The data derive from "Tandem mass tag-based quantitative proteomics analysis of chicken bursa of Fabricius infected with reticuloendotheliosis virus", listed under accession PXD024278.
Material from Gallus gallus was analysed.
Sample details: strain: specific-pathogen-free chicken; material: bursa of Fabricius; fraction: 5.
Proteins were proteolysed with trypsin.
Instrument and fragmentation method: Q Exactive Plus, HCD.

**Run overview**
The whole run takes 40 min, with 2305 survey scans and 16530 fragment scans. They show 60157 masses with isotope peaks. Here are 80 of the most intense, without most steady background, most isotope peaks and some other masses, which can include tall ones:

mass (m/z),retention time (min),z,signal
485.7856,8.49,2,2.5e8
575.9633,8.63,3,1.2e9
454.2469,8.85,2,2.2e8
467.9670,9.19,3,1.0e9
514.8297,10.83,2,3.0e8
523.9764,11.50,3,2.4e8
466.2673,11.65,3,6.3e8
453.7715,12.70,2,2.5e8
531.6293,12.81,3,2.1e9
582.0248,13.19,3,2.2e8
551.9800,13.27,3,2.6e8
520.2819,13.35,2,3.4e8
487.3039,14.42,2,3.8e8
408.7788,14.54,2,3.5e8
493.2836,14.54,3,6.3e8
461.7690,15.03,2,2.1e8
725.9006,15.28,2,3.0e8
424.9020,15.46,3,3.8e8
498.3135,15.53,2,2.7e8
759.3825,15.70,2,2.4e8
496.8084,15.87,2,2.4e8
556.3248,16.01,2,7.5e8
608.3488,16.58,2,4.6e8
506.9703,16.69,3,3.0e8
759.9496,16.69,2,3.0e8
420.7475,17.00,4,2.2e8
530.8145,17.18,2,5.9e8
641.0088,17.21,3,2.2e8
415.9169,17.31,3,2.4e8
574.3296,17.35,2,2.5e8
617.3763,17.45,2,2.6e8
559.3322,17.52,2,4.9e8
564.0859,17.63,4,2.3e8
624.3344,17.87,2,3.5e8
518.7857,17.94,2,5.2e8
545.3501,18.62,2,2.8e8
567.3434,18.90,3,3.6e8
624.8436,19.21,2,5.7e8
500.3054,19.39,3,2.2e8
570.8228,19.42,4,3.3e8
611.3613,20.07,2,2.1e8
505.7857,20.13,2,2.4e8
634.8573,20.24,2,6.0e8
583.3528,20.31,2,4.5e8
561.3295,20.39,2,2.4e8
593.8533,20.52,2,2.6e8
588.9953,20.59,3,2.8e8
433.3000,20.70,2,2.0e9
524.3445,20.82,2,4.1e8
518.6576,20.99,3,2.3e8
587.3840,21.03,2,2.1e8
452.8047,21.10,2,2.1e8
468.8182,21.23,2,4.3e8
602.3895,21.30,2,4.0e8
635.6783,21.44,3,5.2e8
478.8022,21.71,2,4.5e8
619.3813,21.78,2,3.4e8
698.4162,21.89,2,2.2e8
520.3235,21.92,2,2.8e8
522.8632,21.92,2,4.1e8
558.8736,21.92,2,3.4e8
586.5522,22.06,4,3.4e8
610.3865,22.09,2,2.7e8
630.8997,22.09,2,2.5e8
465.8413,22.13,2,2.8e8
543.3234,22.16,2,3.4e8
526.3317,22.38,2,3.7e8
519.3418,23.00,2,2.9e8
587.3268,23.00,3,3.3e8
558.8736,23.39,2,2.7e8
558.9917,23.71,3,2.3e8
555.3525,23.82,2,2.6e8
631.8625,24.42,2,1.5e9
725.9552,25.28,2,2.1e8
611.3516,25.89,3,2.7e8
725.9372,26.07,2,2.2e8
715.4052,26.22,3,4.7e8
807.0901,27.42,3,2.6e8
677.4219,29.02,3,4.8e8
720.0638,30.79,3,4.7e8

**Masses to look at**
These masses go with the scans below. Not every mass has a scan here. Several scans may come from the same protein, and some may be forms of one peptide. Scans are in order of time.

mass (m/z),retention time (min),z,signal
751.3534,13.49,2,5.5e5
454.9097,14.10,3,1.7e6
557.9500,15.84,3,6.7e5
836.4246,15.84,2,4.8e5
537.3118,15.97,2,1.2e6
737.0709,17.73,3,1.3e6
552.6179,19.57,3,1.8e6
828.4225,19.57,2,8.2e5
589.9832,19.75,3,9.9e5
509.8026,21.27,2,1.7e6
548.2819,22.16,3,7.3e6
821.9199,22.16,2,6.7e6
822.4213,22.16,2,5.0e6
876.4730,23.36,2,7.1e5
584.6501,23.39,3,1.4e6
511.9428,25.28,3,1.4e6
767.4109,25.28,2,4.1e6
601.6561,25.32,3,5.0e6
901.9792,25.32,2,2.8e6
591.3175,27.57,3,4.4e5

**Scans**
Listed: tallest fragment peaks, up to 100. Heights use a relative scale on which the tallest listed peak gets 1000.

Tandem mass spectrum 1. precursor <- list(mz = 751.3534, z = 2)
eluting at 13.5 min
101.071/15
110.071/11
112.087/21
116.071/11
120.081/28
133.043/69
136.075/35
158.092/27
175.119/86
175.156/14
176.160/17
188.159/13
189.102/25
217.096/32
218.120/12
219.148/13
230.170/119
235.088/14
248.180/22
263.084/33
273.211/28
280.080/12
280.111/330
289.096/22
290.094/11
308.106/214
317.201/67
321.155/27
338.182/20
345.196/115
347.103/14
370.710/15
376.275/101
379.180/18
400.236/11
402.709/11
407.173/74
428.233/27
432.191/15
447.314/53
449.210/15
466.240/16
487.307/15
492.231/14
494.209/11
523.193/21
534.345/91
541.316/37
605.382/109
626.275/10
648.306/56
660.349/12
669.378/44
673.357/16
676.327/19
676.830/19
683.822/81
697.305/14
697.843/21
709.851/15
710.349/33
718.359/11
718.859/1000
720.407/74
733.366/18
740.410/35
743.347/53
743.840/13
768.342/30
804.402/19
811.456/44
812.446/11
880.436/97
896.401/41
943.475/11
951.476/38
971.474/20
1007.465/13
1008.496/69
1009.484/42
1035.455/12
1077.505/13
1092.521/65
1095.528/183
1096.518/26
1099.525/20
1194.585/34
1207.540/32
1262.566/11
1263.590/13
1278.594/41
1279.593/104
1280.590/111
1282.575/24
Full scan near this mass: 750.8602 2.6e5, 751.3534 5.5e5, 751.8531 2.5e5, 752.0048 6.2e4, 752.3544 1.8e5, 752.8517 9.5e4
Fragment matches: y1 = 376.275; y2 = 447.314; y3 = 534.345; y4 = 605.382; y5 = 720.407; y6 = 880.436; y7 = 951.476; y8 = 1008.496; y9 = 1095.528; y10 = 1194.585; b2 = 308.106; b3 = 407.173; b4 = 494.209; b2-18 = 290.094; a1 = 133.043; a2 = 280.111; a3 = 379.180; internal GAC[+57.0215] = 289.096; internal AC[+57.0215]D = 347.103; imm. F = 120.081; whole tag = 230.170
Peptide call: C[+57.0215]FVSGAC[+57.0215]DASAK[+229.1629]
Match confidence: 0.99

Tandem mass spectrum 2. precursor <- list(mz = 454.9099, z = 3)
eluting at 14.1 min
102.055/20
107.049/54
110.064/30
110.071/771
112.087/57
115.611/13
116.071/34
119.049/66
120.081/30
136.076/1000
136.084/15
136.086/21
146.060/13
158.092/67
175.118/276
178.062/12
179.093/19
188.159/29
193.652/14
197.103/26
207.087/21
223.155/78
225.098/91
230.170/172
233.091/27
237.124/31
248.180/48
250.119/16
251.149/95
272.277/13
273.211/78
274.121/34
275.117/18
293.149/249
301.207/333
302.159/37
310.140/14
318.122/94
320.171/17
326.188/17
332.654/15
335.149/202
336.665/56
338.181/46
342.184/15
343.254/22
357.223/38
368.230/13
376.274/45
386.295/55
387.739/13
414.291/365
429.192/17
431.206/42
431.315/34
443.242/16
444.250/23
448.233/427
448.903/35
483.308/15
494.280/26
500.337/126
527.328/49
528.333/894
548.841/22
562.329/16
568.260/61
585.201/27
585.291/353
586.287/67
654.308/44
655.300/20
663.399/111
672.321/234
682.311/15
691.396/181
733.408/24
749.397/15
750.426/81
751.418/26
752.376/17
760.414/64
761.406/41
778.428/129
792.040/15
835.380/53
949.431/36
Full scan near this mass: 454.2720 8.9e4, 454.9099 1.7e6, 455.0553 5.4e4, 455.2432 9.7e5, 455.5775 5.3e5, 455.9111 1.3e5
Fragment matches: y1 = 175.118; y2 = 335.149; y3 = 448.233; y4 = 585.291; y4^2 = 293.149; y5 = 672.321; y5^2 = 336.665; y6 = 835.380; y7 = 949.431; b1 = 301.207; b2 = 414.291; b3 = 528.333; b4 = 691.396; b5 = 778.428; y1-17 = 158.092; y2-17 = 318.122; y3-17 = 431.206; y4-17 = 568.260; y5-18 = 654.308; y5-17 = 655.300; b5-18 = 760.414; b5-17 = 761.406; b8-17^2 = 586.287; a1 = 273.211; a2 = 386.295; a3 = 500.337; a4 = 663.399; precursor-18^3 = 448.903; internal SH-28 = 197.103; internal SH-18 = 207.087; internal HL-28 = 223.155; internal SH = 225.098; internal HL = 251.149; internal LC[+57.0215] = 274.121; internal SHL-18 = 320.171; internal SHL = 338.181; imm. H = 110.071; imm. R-17 = 112.087; imm. Y = 136.076; whole tag = 230.170
Peptide call: [+229.1629]-ALNYSHLC[+57.0215]R
Match confidence: 0.99

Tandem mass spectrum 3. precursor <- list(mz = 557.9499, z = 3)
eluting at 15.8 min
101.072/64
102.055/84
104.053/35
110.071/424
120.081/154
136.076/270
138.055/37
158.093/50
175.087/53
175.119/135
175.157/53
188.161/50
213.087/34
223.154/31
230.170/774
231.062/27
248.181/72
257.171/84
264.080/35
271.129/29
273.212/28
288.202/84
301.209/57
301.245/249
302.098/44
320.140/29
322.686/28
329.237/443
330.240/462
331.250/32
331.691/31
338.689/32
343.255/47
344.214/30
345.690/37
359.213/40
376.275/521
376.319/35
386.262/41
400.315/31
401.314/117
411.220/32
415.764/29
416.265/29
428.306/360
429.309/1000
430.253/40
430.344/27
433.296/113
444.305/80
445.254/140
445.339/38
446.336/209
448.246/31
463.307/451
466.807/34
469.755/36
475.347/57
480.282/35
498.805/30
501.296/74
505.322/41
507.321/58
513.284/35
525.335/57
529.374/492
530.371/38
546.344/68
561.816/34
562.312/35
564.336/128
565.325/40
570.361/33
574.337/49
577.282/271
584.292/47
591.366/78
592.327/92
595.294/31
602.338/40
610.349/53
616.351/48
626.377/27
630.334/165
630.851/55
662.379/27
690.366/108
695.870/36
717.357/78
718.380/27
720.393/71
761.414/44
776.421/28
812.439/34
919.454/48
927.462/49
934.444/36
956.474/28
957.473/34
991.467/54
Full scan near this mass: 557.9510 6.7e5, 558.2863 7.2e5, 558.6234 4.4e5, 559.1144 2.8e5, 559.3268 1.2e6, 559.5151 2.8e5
Fragment matches: y1 = 376.275; y2 = 463.307; y3 = 610.349; b1 = 301.209; b2 = 448.246; b3 = 577.282; b4 = 690.366; b5 = 761.414; b7 = 991.467; y2-18^2 = 223.154; y3-64 = 546.344; y3-18 = 592.327; b4-64 = 626.377; b6-64 = 812.439; b7-64 = 927.462; a1 = 273.212; a4 = 662.379; imm. E = 102.055; imm. M = 104.053; whole tag = 230.170
Peptide call: [+229.1629]-AM[+15.9949]ELADDAM[+15.9949]SK[+229.1629]
Match confidence: 0.99

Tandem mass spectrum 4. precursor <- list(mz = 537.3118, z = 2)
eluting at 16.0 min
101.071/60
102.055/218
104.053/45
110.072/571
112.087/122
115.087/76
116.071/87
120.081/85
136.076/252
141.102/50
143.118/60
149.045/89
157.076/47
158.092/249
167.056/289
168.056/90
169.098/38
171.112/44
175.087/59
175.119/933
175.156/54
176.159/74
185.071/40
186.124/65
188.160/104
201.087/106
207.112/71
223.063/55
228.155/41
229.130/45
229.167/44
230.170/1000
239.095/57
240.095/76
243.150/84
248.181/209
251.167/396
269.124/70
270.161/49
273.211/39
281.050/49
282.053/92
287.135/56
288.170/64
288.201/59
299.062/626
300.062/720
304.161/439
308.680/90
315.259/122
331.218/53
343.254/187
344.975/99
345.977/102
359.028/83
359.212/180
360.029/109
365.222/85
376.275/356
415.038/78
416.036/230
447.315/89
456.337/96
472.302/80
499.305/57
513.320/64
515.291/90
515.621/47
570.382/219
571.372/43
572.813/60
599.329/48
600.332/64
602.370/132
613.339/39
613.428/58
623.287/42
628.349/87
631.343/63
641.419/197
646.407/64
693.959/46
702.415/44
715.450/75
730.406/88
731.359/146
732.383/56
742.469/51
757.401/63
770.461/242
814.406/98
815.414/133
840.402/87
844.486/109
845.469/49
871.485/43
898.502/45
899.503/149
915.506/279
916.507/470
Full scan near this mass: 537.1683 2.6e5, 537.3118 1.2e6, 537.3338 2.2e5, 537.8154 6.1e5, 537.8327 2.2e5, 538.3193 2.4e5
Fragment matches: y1 = 175.119; y2 = 304.161; b1 = 343.254; b2 = 456.337; b3 = 570.382; b4 = 641.419; b5 = 770.461; b6 = 899.503; y1-17 = 158.092; y2-17 = 287.135; a1 = 315.259; a5 = 742.469; imm. E = 102.055; imm. R-17 = 112.087; whole tag = 230.170
Peptide call: [+229.1629]-LINAEER
Match confidence: 0.70
Other candidates: [+229.1629]-LLNAEER [0.25]
The sequence fits with Ile and with Leu.

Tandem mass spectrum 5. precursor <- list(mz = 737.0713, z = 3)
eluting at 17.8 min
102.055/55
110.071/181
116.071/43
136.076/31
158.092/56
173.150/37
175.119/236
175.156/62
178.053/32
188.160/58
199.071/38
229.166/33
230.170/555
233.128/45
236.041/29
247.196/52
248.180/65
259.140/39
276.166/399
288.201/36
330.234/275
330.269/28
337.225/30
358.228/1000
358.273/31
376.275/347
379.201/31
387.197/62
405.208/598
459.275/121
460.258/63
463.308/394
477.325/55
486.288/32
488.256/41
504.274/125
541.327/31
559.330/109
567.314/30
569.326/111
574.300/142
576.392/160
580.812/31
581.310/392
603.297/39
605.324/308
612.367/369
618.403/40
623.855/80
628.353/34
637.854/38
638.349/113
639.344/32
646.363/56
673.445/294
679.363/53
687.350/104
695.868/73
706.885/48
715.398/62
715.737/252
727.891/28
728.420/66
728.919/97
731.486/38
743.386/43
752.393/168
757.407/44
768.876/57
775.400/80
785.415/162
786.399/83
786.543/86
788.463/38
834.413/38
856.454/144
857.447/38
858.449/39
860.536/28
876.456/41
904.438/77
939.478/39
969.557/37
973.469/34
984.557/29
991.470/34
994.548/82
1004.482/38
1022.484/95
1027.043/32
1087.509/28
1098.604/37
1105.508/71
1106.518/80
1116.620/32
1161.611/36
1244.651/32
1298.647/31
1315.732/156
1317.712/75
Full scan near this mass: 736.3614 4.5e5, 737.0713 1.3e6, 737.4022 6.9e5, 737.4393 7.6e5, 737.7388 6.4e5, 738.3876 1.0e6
Fragment matches: y1 = 376.275; y2 = 463.308; y3 = 576.392; y4 = 673.445; y4^2 = 337.225; y5 = 788.463; b4^2 = 459.275; b6 = 1161.611; b6^2 = 581.310; b7^2 = 637.854; b9^2 = 768.876; precursor-64^3 = 715.737; imm. E = 102.055; whole tag = 230.170
Peptide call: [+229.1629]-TK[+229.1629]NDEDIM[+15.9949]DPISK[+229.1629]
Match confidence: 0.99

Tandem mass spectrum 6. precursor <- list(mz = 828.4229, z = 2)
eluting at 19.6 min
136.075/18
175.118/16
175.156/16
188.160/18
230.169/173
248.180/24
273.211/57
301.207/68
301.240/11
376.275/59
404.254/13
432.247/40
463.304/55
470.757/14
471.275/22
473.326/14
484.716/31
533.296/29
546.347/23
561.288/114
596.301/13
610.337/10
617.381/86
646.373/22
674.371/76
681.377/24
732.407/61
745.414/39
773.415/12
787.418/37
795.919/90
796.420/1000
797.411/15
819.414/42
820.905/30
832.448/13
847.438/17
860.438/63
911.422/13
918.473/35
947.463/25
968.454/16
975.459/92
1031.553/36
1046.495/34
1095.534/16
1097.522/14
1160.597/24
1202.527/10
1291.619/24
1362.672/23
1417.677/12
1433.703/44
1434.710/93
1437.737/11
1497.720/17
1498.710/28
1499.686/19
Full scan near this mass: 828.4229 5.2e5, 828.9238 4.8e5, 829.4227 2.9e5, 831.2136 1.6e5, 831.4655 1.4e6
Compared with scan 3, the neutral mass is about 16.00 Da lighter. The peaks in common include that scan's b1, y1, y2 and y3. Shifted by that mass: that scan's b2 to 432.247, b3 to 561.288, b4 to 674.371, b5 to 745.414, b7 to 975.459.
Fragment matches: y1 = 376.275; y2 = 463.304; y3 = 610.337; y4 = 681.377; y6 = 911.422; y8 = 1095.534; b1 = 301.207; b2 = 432.247; b3 = 561.288; b4 = 674.371; b5 = 745.414; b6 = 860.438; b7 = 975.459; b8 = 1046.495; y4-64 = 617.381; y5-64 = 732.407; y7-64 = 918.473; y8-64 = 1031.553; y9-64 = 1160.597; a1 = 273.211; a2 = 404.254; a3 = 533.296; a4 = 646.373; a7 = 947.463; precursor-64^2 = 796.420; precursor-18^2 = 819.414; whole tag = 230.169
Peptide call: [+229.1629]-AMELADDAM[+15.9949]SK[+229.1629]
Match confidence: 0.99

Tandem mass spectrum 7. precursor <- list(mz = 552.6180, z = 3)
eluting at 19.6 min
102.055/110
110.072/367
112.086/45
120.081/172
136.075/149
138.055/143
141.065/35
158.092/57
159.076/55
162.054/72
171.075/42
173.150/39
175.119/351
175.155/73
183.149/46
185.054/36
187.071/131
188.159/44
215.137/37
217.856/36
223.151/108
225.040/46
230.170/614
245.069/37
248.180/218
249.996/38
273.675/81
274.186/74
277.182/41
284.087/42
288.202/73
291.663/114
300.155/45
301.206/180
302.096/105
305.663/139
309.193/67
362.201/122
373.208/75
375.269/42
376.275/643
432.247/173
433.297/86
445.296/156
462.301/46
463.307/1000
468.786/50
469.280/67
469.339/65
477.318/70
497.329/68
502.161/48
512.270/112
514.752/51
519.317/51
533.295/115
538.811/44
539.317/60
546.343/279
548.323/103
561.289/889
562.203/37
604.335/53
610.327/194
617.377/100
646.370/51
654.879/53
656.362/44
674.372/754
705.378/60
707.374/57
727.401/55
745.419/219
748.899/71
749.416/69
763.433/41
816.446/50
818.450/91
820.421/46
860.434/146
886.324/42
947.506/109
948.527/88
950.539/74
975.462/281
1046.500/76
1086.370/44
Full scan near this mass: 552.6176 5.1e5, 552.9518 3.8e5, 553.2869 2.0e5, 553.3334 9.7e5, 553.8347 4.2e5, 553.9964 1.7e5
The same neutral mass as scan 6, at another charge and at about the same time. Shared peaks include scan 6's b2, b3, b4, b6, b7, b8, y1 and y2.
Fragment matches: y1 = 376.275; y2 = 463.307; b1 = 301.206; b2 = 432.247; b3 = 561.289; b4 = 674.372; b6 = 860.434; b7 = 975.462; b8 = 1046.500; y2-18 = 445.296; y2-18^2 = 223.151; y3-64 = 546.343; y4-64 = 617.377; b4-18 = 656.362; b5-18 = 727.401; a3 = 533.295; internal AD-28 = 159.076; internal AD = 187.071; internal LAD = 300.155; internal ADD = 302.096; imm. E = 102.055; whole tag = 230.170
Peptide call: [+229.1629]-AMELADDAM[+15.9949]SK[+229.1629]
Match confidence: 0.99

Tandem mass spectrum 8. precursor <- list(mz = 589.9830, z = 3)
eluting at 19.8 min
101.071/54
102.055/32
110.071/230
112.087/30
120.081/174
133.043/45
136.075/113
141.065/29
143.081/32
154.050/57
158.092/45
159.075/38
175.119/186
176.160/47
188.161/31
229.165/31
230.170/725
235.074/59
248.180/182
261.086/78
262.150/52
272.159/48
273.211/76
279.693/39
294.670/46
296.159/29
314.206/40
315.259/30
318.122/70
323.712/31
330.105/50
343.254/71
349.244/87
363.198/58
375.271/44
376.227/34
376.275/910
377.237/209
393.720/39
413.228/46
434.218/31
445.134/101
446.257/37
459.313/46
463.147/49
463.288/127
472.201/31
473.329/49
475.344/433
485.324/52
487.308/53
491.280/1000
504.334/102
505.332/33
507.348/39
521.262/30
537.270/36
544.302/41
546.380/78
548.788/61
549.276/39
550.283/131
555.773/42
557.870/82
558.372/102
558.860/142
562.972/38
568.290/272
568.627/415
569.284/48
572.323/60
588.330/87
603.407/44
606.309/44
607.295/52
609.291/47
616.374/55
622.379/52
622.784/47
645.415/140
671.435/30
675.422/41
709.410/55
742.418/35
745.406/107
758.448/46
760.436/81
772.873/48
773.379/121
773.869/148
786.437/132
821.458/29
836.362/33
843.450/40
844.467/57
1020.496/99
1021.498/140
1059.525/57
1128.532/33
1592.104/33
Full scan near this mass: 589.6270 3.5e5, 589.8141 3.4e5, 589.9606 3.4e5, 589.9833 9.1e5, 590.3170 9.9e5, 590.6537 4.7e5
Fragment matches: y1 = 376.275; y2 = 475.344; y3 = 622.379; y4 = 709.410; b1 = 377.237; b2 = 491.280; b3 = 588.330; b5 = 786.437; b6 = 843.450; b8 = 1059.525; y4-64 = 645.415; y5-64 = 760.436; a1 = 349.244; a2 = 463.288; internal PPT = 296.159; internal PTGTD = 472.201; imm. F = 120.081; whole tag = 230.170
Peptide call: [+229.1629]-FNPPTGTDSM[+15.9949]VK[+229.1629]
Match confidence: 0.99

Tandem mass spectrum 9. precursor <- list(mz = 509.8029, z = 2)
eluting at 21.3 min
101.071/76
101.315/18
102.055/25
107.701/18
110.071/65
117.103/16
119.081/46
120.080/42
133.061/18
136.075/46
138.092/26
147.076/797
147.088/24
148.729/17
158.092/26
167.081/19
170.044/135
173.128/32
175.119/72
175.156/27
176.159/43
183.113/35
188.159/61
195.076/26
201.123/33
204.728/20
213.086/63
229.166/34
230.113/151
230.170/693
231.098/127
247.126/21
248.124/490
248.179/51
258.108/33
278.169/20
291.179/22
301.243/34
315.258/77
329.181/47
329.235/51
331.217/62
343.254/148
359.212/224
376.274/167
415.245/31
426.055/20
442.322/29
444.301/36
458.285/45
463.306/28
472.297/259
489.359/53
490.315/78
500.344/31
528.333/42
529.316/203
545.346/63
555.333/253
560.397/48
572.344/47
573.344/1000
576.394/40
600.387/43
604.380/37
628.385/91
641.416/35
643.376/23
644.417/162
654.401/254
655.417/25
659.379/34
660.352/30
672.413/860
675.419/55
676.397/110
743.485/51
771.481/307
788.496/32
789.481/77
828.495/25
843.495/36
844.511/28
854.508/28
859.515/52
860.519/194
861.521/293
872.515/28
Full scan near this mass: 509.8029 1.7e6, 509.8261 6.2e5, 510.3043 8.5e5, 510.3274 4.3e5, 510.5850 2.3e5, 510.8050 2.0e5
Fragment matches: y1 = 147.076; y2 = 248.124; b1 = 359.212; b2 = 472.297; b3 = 573.344; b4 = 672.413; b5 = 771.481; y2-18 = 230.113; y2-17 = 231.098; y3-18 = 329.181; b3-18 = 555.333; b4-18 = 654.401; a1 = 331.217; a2 = 444.301; a3 = 545.346; a4 = 644.417; a5 = 743.485; internal TV-28 = 173.128; internal TV-18 = 183.113; internal TV = 201.123; imm. Q = 101.071; imm. E = 102.055; whole tag = 230.170
Peptide call: [+229.1629]-ELTVVTQ
Match confidence: 0.99

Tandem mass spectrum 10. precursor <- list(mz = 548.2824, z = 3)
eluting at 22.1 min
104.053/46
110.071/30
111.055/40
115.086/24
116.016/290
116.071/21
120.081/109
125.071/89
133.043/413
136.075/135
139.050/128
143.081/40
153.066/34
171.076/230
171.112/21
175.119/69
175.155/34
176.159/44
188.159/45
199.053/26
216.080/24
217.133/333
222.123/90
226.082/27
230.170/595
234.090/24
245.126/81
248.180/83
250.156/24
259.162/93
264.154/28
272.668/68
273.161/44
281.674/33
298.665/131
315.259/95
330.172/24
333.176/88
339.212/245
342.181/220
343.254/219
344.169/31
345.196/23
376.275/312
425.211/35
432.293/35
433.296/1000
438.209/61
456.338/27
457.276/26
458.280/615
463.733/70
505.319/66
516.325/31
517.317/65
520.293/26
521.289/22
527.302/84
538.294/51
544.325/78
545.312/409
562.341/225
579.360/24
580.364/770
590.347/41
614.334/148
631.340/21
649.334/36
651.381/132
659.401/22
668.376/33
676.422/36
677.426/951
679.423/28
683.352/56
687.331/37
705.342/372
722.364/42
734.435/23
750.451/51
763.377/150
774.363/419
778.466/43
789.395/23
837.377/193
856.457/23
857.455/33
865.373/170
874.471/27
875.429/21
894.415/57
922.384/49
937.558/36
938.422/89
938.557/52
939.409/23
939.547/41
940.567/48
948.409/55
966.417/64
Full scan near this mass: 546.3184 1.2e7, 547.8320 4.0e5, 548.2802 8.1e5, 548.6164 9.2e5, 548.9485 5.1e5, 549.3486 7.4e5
Fragment matches: y1 = 376.275; y2 = 433.296; y3 = 580.364; y4^2 = 339.212; y5 = 778.466; b1 = 343.254; b2 = 458.280; b3 = 545.312; b4 = 705.342; b5 = 865.373; b6 = 966.417; b3-18 = 527.302; b4-18 = 687.331; b6-18 = 948.409; a1 = 315.259; a3 = 517.317; a5 = 837.377; a6 = 938.422; internal PF-28 = 217.133; internal PF = 245.126; imm. F = 120.081; imm. C(cam) = 133.043; whole tag = 230.170
Peptide call: [+229.1629]-IDSC[+57.0215]C[+57.0215]TPFGK[+229.1629]
Match confidence: 0.99

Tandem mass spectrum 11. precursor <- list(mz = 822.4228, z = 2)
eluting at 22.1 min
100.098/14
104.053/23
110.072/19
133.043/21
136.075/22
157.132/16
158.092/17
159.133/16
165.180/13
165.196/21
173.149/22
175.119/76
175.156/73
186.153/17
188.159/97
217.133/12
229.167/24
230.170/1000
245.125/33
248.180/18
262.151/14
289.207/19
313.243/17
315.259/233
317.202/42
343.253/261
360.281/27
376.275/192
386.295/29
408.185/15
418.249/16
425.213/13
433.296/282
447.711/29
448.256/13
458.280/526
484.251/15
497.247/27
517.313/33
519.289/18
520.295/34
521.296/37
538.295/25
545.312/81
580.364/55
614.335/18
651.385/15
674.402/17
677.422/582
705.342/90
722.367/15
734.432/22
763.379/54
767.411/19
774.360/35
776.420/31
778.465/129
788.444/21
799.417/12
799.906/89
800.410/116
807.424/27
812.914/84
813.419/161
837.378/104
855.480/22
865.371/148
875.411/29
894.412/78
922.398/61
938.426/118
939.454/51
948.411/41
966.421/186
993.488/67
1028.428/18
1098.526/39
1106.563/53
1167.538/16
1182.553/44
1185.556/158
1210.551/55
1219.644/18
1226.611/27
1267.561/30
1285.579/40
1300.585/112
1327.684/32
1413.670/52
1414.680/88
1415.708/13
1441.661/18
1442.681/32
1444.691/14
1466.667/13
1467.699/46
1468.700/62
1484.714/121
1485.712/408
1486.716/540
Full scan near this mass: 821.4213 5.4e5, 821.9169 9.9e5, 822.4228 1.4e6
Fragment matches: y1 = 376.275; y2 = 433.296; y3 = 580.364; y4 = 677.422; y5 = 778.465; y7 = 1098.526; y8 = 1185.556; y9 = 1300.585; b1 = 343.253; b2 = 458.280; b3 = 545.312; b4 = 705.342; b5 = 865.371; b6 = 966.421; b8 = 1210.551; b9 = 1267.561; y8-18 = 1167.538; b6-18 = 948.411; a1 = 315.259; a3 = 517.313; a5 = 837.378; a6 = 938.426; a8 = 1182.553; precursor-18^2 = 812.914; imm. C(cam) = 133.043; whole tag = 230.170; precursor-18^2 isotope = 813.419
Peptide call: [+229.1629]-IDSC[+57.0215]C[+57.0215]TPFGK[+229.1629] picked at isotope +1
Match confidence: 0.99

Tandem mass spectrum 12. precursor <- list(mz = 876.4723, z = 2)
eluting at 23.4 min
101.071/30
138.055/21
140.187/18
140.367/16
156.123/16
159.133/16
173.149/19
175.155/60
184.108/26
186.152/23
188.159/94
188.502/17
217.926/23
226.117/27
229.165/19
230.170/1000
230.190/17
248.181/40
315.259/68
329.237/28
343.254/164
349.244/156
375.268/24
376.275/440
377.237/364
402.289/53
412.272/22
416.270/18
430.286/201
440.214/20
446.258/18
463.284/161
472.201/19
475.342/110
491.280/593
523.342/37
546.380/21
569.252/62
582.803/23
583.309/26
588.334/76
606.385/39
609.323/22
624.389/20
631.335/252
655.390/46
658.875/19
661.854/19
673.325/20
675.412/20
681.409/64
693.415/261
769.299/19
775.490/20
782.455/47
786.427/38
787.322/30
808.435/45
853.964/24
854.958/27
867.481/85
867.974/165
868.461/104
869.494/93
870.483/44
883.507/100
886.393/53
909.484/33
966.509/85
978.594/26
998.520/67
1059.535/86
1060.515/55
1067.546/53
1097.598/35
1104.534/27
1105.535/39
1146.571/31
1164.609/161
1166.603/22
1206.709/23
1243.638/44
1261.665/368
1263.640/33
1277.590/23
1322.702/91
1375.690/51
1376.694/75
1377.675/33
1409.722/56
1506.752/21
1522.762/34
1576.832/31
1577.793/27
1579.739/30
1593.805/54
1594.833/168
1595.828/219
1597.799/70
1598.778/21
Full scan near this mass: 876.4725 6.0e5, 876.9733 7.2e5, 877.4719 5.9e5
Relative to scan 8, this peptide measures about 16.00 Da lighter. Shared peaks include scan 8's b1, b2, b3, b5, b8, y1 and y2. Moved by the same mass: that scan's y3 to 606.385, y4 to 693.415.
Fragment matches: y1 = 376.275; y2 = 475.342; y3 = 606.385; y4 = 693.415; y5 = 808.435; y6 = 909.484; y7 = 966.509; y8 = 1067.546; y9 = 1164.609; y9^2 = 582.803; y10 = 1261.665; y10^2 = 631.335; y11 = 1375.690; b1 = 377.237; b2 = 491.280; b3 = 588.334; b5 = 786.427; b8 = 1059.535; b9 = 1146.571; b10 = 1277.590; b11 = 1376.694; y4-18 = 675.412; y10-18 = 1243.638; a1 = 349.244; a2 = 463.284; precursor-18^2 = 867.481; precursor-17^2 = 867.974; internal PTGTD = 472.201; internal PPTGTD = 569.252; whole tag = 230.170; y9^2 isotope = 583.309
Peptide call: [+229.1629]-FNPPTGTDSMVK[+229.1629]
Match confidence: 0.99

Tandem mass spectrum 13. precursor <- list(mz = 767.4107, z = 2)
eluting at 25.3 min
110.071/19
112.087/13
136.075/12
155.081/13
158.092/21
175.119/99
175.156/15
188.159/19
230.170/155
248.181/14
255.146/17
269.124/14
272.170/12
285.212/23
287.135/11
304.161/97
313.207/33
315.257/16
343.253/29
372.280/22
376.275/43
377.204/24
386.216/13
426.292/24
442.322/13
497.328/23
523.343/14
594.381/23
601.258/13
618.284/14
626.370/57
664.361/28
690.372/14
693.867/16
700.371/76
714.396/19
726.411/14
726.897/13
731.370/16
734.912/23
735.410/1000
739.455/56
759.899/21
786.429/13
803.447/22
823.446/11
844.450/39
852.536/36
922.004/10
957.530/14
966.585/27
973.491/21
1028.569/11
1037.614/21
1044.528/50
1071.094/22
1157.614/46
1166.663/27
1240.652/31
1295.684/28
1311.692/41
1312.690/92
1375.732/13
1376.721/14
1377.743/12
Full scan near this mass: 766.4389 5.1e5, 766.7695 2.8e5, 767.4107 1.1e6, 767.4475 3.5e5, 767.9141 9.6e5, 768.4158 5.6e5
Fragment matches: y1 = 175.119; y2 = 304.161; y5 = 618.284; y6 = 731.370; y7 = 844.450; y8 = 973.491; y9 = 1044.528; y10 = 1157.614; b1 = 377.204; b4 = 690.372; b5 = 803.447; y1-17 = 158.092; y2-17 = 287.135; y5-17 = 601.258; b2-64 = 426.292; b3-64 = 497.328; b4-64 = 626.370; b5-64 = 739.455; b6-64 = 852.536; b7-64 = 966.585; b8-64 = 1037.614; b9-64 = 1166.663; precursor-64^2 = 735.410; imm. R-17 = 112.087; whole tag = 230.170
Peptide call: [+229.1629]-M[+15.9949]LAELINAEER
Match confidence: 0.99

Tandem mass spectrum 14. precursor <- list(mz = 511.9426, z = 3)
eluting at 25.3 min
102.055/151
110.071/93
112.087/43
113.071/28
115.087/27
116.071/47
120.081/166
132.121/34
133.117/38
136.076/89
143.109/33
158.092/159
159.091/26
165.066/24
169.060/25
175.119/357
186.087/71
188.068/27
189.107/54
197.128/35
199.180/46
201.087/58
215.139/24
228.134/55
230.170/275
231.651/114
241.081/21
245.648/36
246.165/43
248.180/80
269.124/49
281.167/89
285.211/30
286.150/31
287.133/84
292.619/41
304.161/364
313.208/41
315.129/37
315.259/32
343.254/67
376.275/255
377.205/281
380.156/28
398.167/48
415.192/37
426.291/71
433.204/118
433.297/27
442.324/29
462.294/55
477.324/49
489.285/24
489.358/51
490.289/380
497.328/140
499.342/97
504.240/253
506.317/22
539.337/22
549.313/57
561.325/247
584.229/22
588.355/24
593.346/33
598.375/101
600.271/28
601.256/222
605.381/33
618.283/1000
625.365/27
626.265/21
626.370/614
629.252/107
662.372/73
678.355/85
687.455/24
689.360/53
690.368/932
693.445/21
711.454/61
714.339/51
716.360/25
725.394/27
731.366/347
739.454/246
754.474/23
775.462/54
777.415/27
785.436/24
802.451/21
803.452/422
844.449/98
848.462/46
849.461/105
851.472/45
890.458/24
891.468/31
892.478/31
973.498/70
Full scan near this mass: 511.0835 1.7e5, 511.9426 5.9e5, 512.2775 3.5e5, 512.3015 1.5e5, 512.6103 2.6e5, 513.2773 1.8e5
The same neutral mass as scan 13, at another charge and at about the same time. Shared peaks include that scan's b4, b5, y1, y2, y5, y6, y7 and y8.
Fragment matches: y1 = 175.119; y2 = 304.161; y3 = 433.204; y4 = 504.240; y5 = 618.283; y6 = 731.366; y7 = 844.449; y8 = 973.498; b1 = 377.205; b2 = 490.289; b3 = 561.325; b4 = 690.368; b5 = 803.452; y1-17 = 158.092; y2-18 = 286.150; y2-17 = 287.133; y3-18 = 415.192; y5-18 = 600.271; y5-17 = 601.256; y6-17 = 714.339; b2-64 = 426.291; b3-64 = 497.328; b4-64 = 626.370; b5-64 = 739.454; b5-18 = 785.436; a2 = 462.294; a4 = 662.372; a5 = 775.462; internal NA = 186.087; internal AE = 201.087; internal IN = 228.134; internal NAE = 315.129; imm. E = 102.055; imm. R-17 = 112.087; whole tag = 230.170
Peptide call: [+229.1629]-M[+15.9949]LAELINAEER
Match confidence: 0.99

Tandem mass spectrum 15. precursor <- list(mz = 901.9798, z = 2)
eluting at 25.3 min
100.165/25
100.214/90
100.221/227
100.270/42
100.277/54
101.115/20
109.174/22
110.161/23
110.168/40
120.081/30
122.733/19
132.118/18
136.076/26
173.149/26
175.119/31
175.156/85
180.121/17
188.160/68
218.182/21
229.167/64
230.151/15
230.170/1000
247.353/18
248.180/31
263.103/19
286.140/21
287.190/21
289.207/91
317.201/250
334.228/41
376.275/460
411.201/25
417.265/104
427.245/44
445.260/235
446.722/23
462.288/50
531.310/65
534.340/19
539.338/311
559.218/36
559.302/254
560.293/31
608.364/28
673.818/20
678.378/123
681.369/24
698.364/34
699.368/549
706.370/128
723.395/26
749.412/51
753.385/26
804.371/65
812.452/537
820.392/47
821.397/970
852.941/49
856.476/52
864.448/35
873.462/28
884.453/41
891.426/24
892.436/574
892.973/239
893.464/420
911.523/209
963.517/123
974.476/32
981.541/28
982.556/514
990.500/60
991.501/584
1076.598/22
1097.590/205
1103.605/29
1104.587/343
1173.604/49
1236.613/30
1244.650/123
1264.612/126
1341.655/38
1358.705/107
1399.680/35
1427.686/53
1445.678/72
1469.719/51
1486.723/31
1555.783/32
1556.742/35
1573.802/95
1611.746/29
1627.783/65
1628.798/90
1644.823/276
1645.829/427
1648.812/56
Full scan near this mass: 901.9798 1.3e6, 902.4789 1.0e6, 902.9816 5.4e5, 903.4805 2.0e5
Fragment matches: y1 = 376.275; y2 = 539.338; y3 = 699.368; y4 = 812.452; y5 = 911.523; y6 = 982.556; y7 = 1097.590; y8 = 1244.650; y9 = 1358.705; b1 = 317.201; b2 = 445.260; b3 = 559.302; b4 = 706.370; b5 = 821.397; b6 = 892.436; b7 = 991.501; b8 = 1104.587; b9 = 1264.612; b10 = 1427.686; y10-17 = 1469.719; b2-18 = 427.245; b5-17 = 804.371; b7-17 = 974.476; a1 = 289.207; a2 = 417.265; a3 = 531.310; a4 = 678.378; a8 = 1076.598; a10 = 1399.680; precursor-18^2 = 892.973; precursor-17^2 = 893.464; internal FD = 263.103; internal DAV = 286.140; imm. F = 120.081; imm. Y = 136.076; whole tag = 230.170
Peptide call: [+229.1629]-SQNFDAVIC[+57.0215]YK[+229.1629]
Match confidence: 0.99

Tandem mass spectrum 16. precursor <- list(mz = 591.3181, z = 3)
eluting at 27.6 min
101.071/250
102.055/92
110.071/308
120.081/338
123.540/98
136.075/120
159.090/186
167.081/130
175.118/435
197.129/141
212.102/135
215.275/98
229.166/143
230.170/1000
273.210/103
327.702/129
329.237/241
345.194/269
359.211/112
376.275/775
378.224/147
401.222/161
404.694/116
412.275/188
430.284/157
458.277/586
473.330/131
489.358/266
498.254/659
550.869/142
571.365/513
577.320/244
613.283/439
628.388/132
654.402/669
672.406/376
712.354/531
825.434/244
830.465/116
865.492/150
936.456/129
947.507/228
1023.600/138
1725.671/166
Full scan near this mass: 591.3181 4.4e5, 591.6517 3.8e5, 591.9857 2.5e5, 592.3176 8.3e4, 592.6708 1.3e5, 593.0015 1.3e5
Fragment matches: y1 = 175.118; y3 = 498.254; y4 = 613.283; y5 = 712.354; y6 = 825.434; b1 = 345.194; b2 = 458.277; b3 = 571.365; b4 = 672.406; b6 = 947.507; y7-17 = 936.456; b4-18 = 654.402; a2 = 430.284; imm. Q = 101.071; imm. H = 110.071; imm. W = 159.090; whole tag = 230.170
Peptide call: [+229.1629]-DLLTM[+15.9949]QLVDWHR
Match confidence: 0.99

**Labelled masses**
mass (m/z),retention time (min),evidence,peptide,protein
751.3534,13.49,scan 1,C[+57.0215]FVSGAC[+57.0215]DASAK[+229.1629],Uncharacterized protein (Q5ZL15)
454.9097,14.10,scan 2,[+229.1629]-ALNYSHLC[+57.0215]R,NUP98
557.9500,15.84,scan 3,[+229.1629]-AM[+15.9949]ELADDAM[+15.9949]SK[+229.1629],MSH6
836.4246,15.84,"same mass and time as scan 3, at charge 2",[+229.1629]-AM[+15.9949]ELADDAM[+15.9949]SK[+229.1629],MSH6
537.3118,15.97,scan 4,[+229.1629]-LINAEER (I or L uncertain),MSH6
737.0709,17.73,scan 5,[+229.1629]-TK[+229.1629]NDEDIM[+15.9949]DPISK[+229.1629],PPP4R3A
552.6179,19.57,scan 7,[+229.1629]-AMELADDAM[+15.9949]SK[+229.1629],MSH6
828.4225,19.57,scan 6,[+229.1629]-AMELADDAM[+15.9949]SK[+229.1629],MSH6
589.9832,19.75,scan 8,[+229.1629]-FNPPTGTDSM[+15.9949]VK[+229.1629],NUP98
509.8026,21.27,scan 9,[+229.1629]-ELTVVTQ,NUP98
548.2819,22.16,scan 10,[+229.1629]-IDSC[+57.0215]C[+57.0215]TPFGK[+229.1629],MSH6
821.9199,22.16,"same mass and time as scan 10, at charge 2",[+229.1629]-IDSC[+57.0215]C[+57.0215]TPFGK[+229.1629],MSH6
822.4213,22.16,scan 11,[+229.1629]-IDSC[+57.0215]C[+57.0215]TPFGK[+229.1629] picked at isotope +1,MSH6
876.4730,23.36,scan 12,[+229.1629]-FNPPTGTDSMVK[+229.1629],NUP98
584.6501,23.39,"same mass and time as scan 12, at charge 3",[+229.1629]-FNPPTGTDSMVK[+229.1629],NUP98
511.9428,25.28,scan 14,[+229.1629]-M[+15.9949]LAELINAEER,MSH6
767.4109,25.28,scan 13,[+229.1629]-M[+15.9949]LAELINAEER,MSH6
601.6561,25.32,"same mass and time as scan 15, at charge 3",[+229.1629]-SQNFDAVIC[+57.0215]YK[+229.1629],MSH6
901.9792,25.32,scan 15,[+229.1629]-SQNFDAVIC[+57.0215]YK[+229.1629],MSH6
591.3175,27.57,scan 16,[+229.1629]-DLLTM[+15.9949]QLVDWHR,NUP98

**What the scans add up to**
- Scans 2, 8, 9, 12 and 16: 4 peptides of Nuclear pore complex protein Nup98-Nup96 (NUP98, A0A8V0XI70). These scans cover residues 164-175, 1370-1381, 1531-1539 and 1808-1814 of its 1814 residues.
- Scans 3, 4, 6, 7, 10, 11, 13, 14 and 15: 5 peptides of DNA mismatch repair protein Msh6 (MSH6, E1BYJ2). These scans cover residues 151-161, 397-407, 739-748 and 991-1001 of its 1337 residues.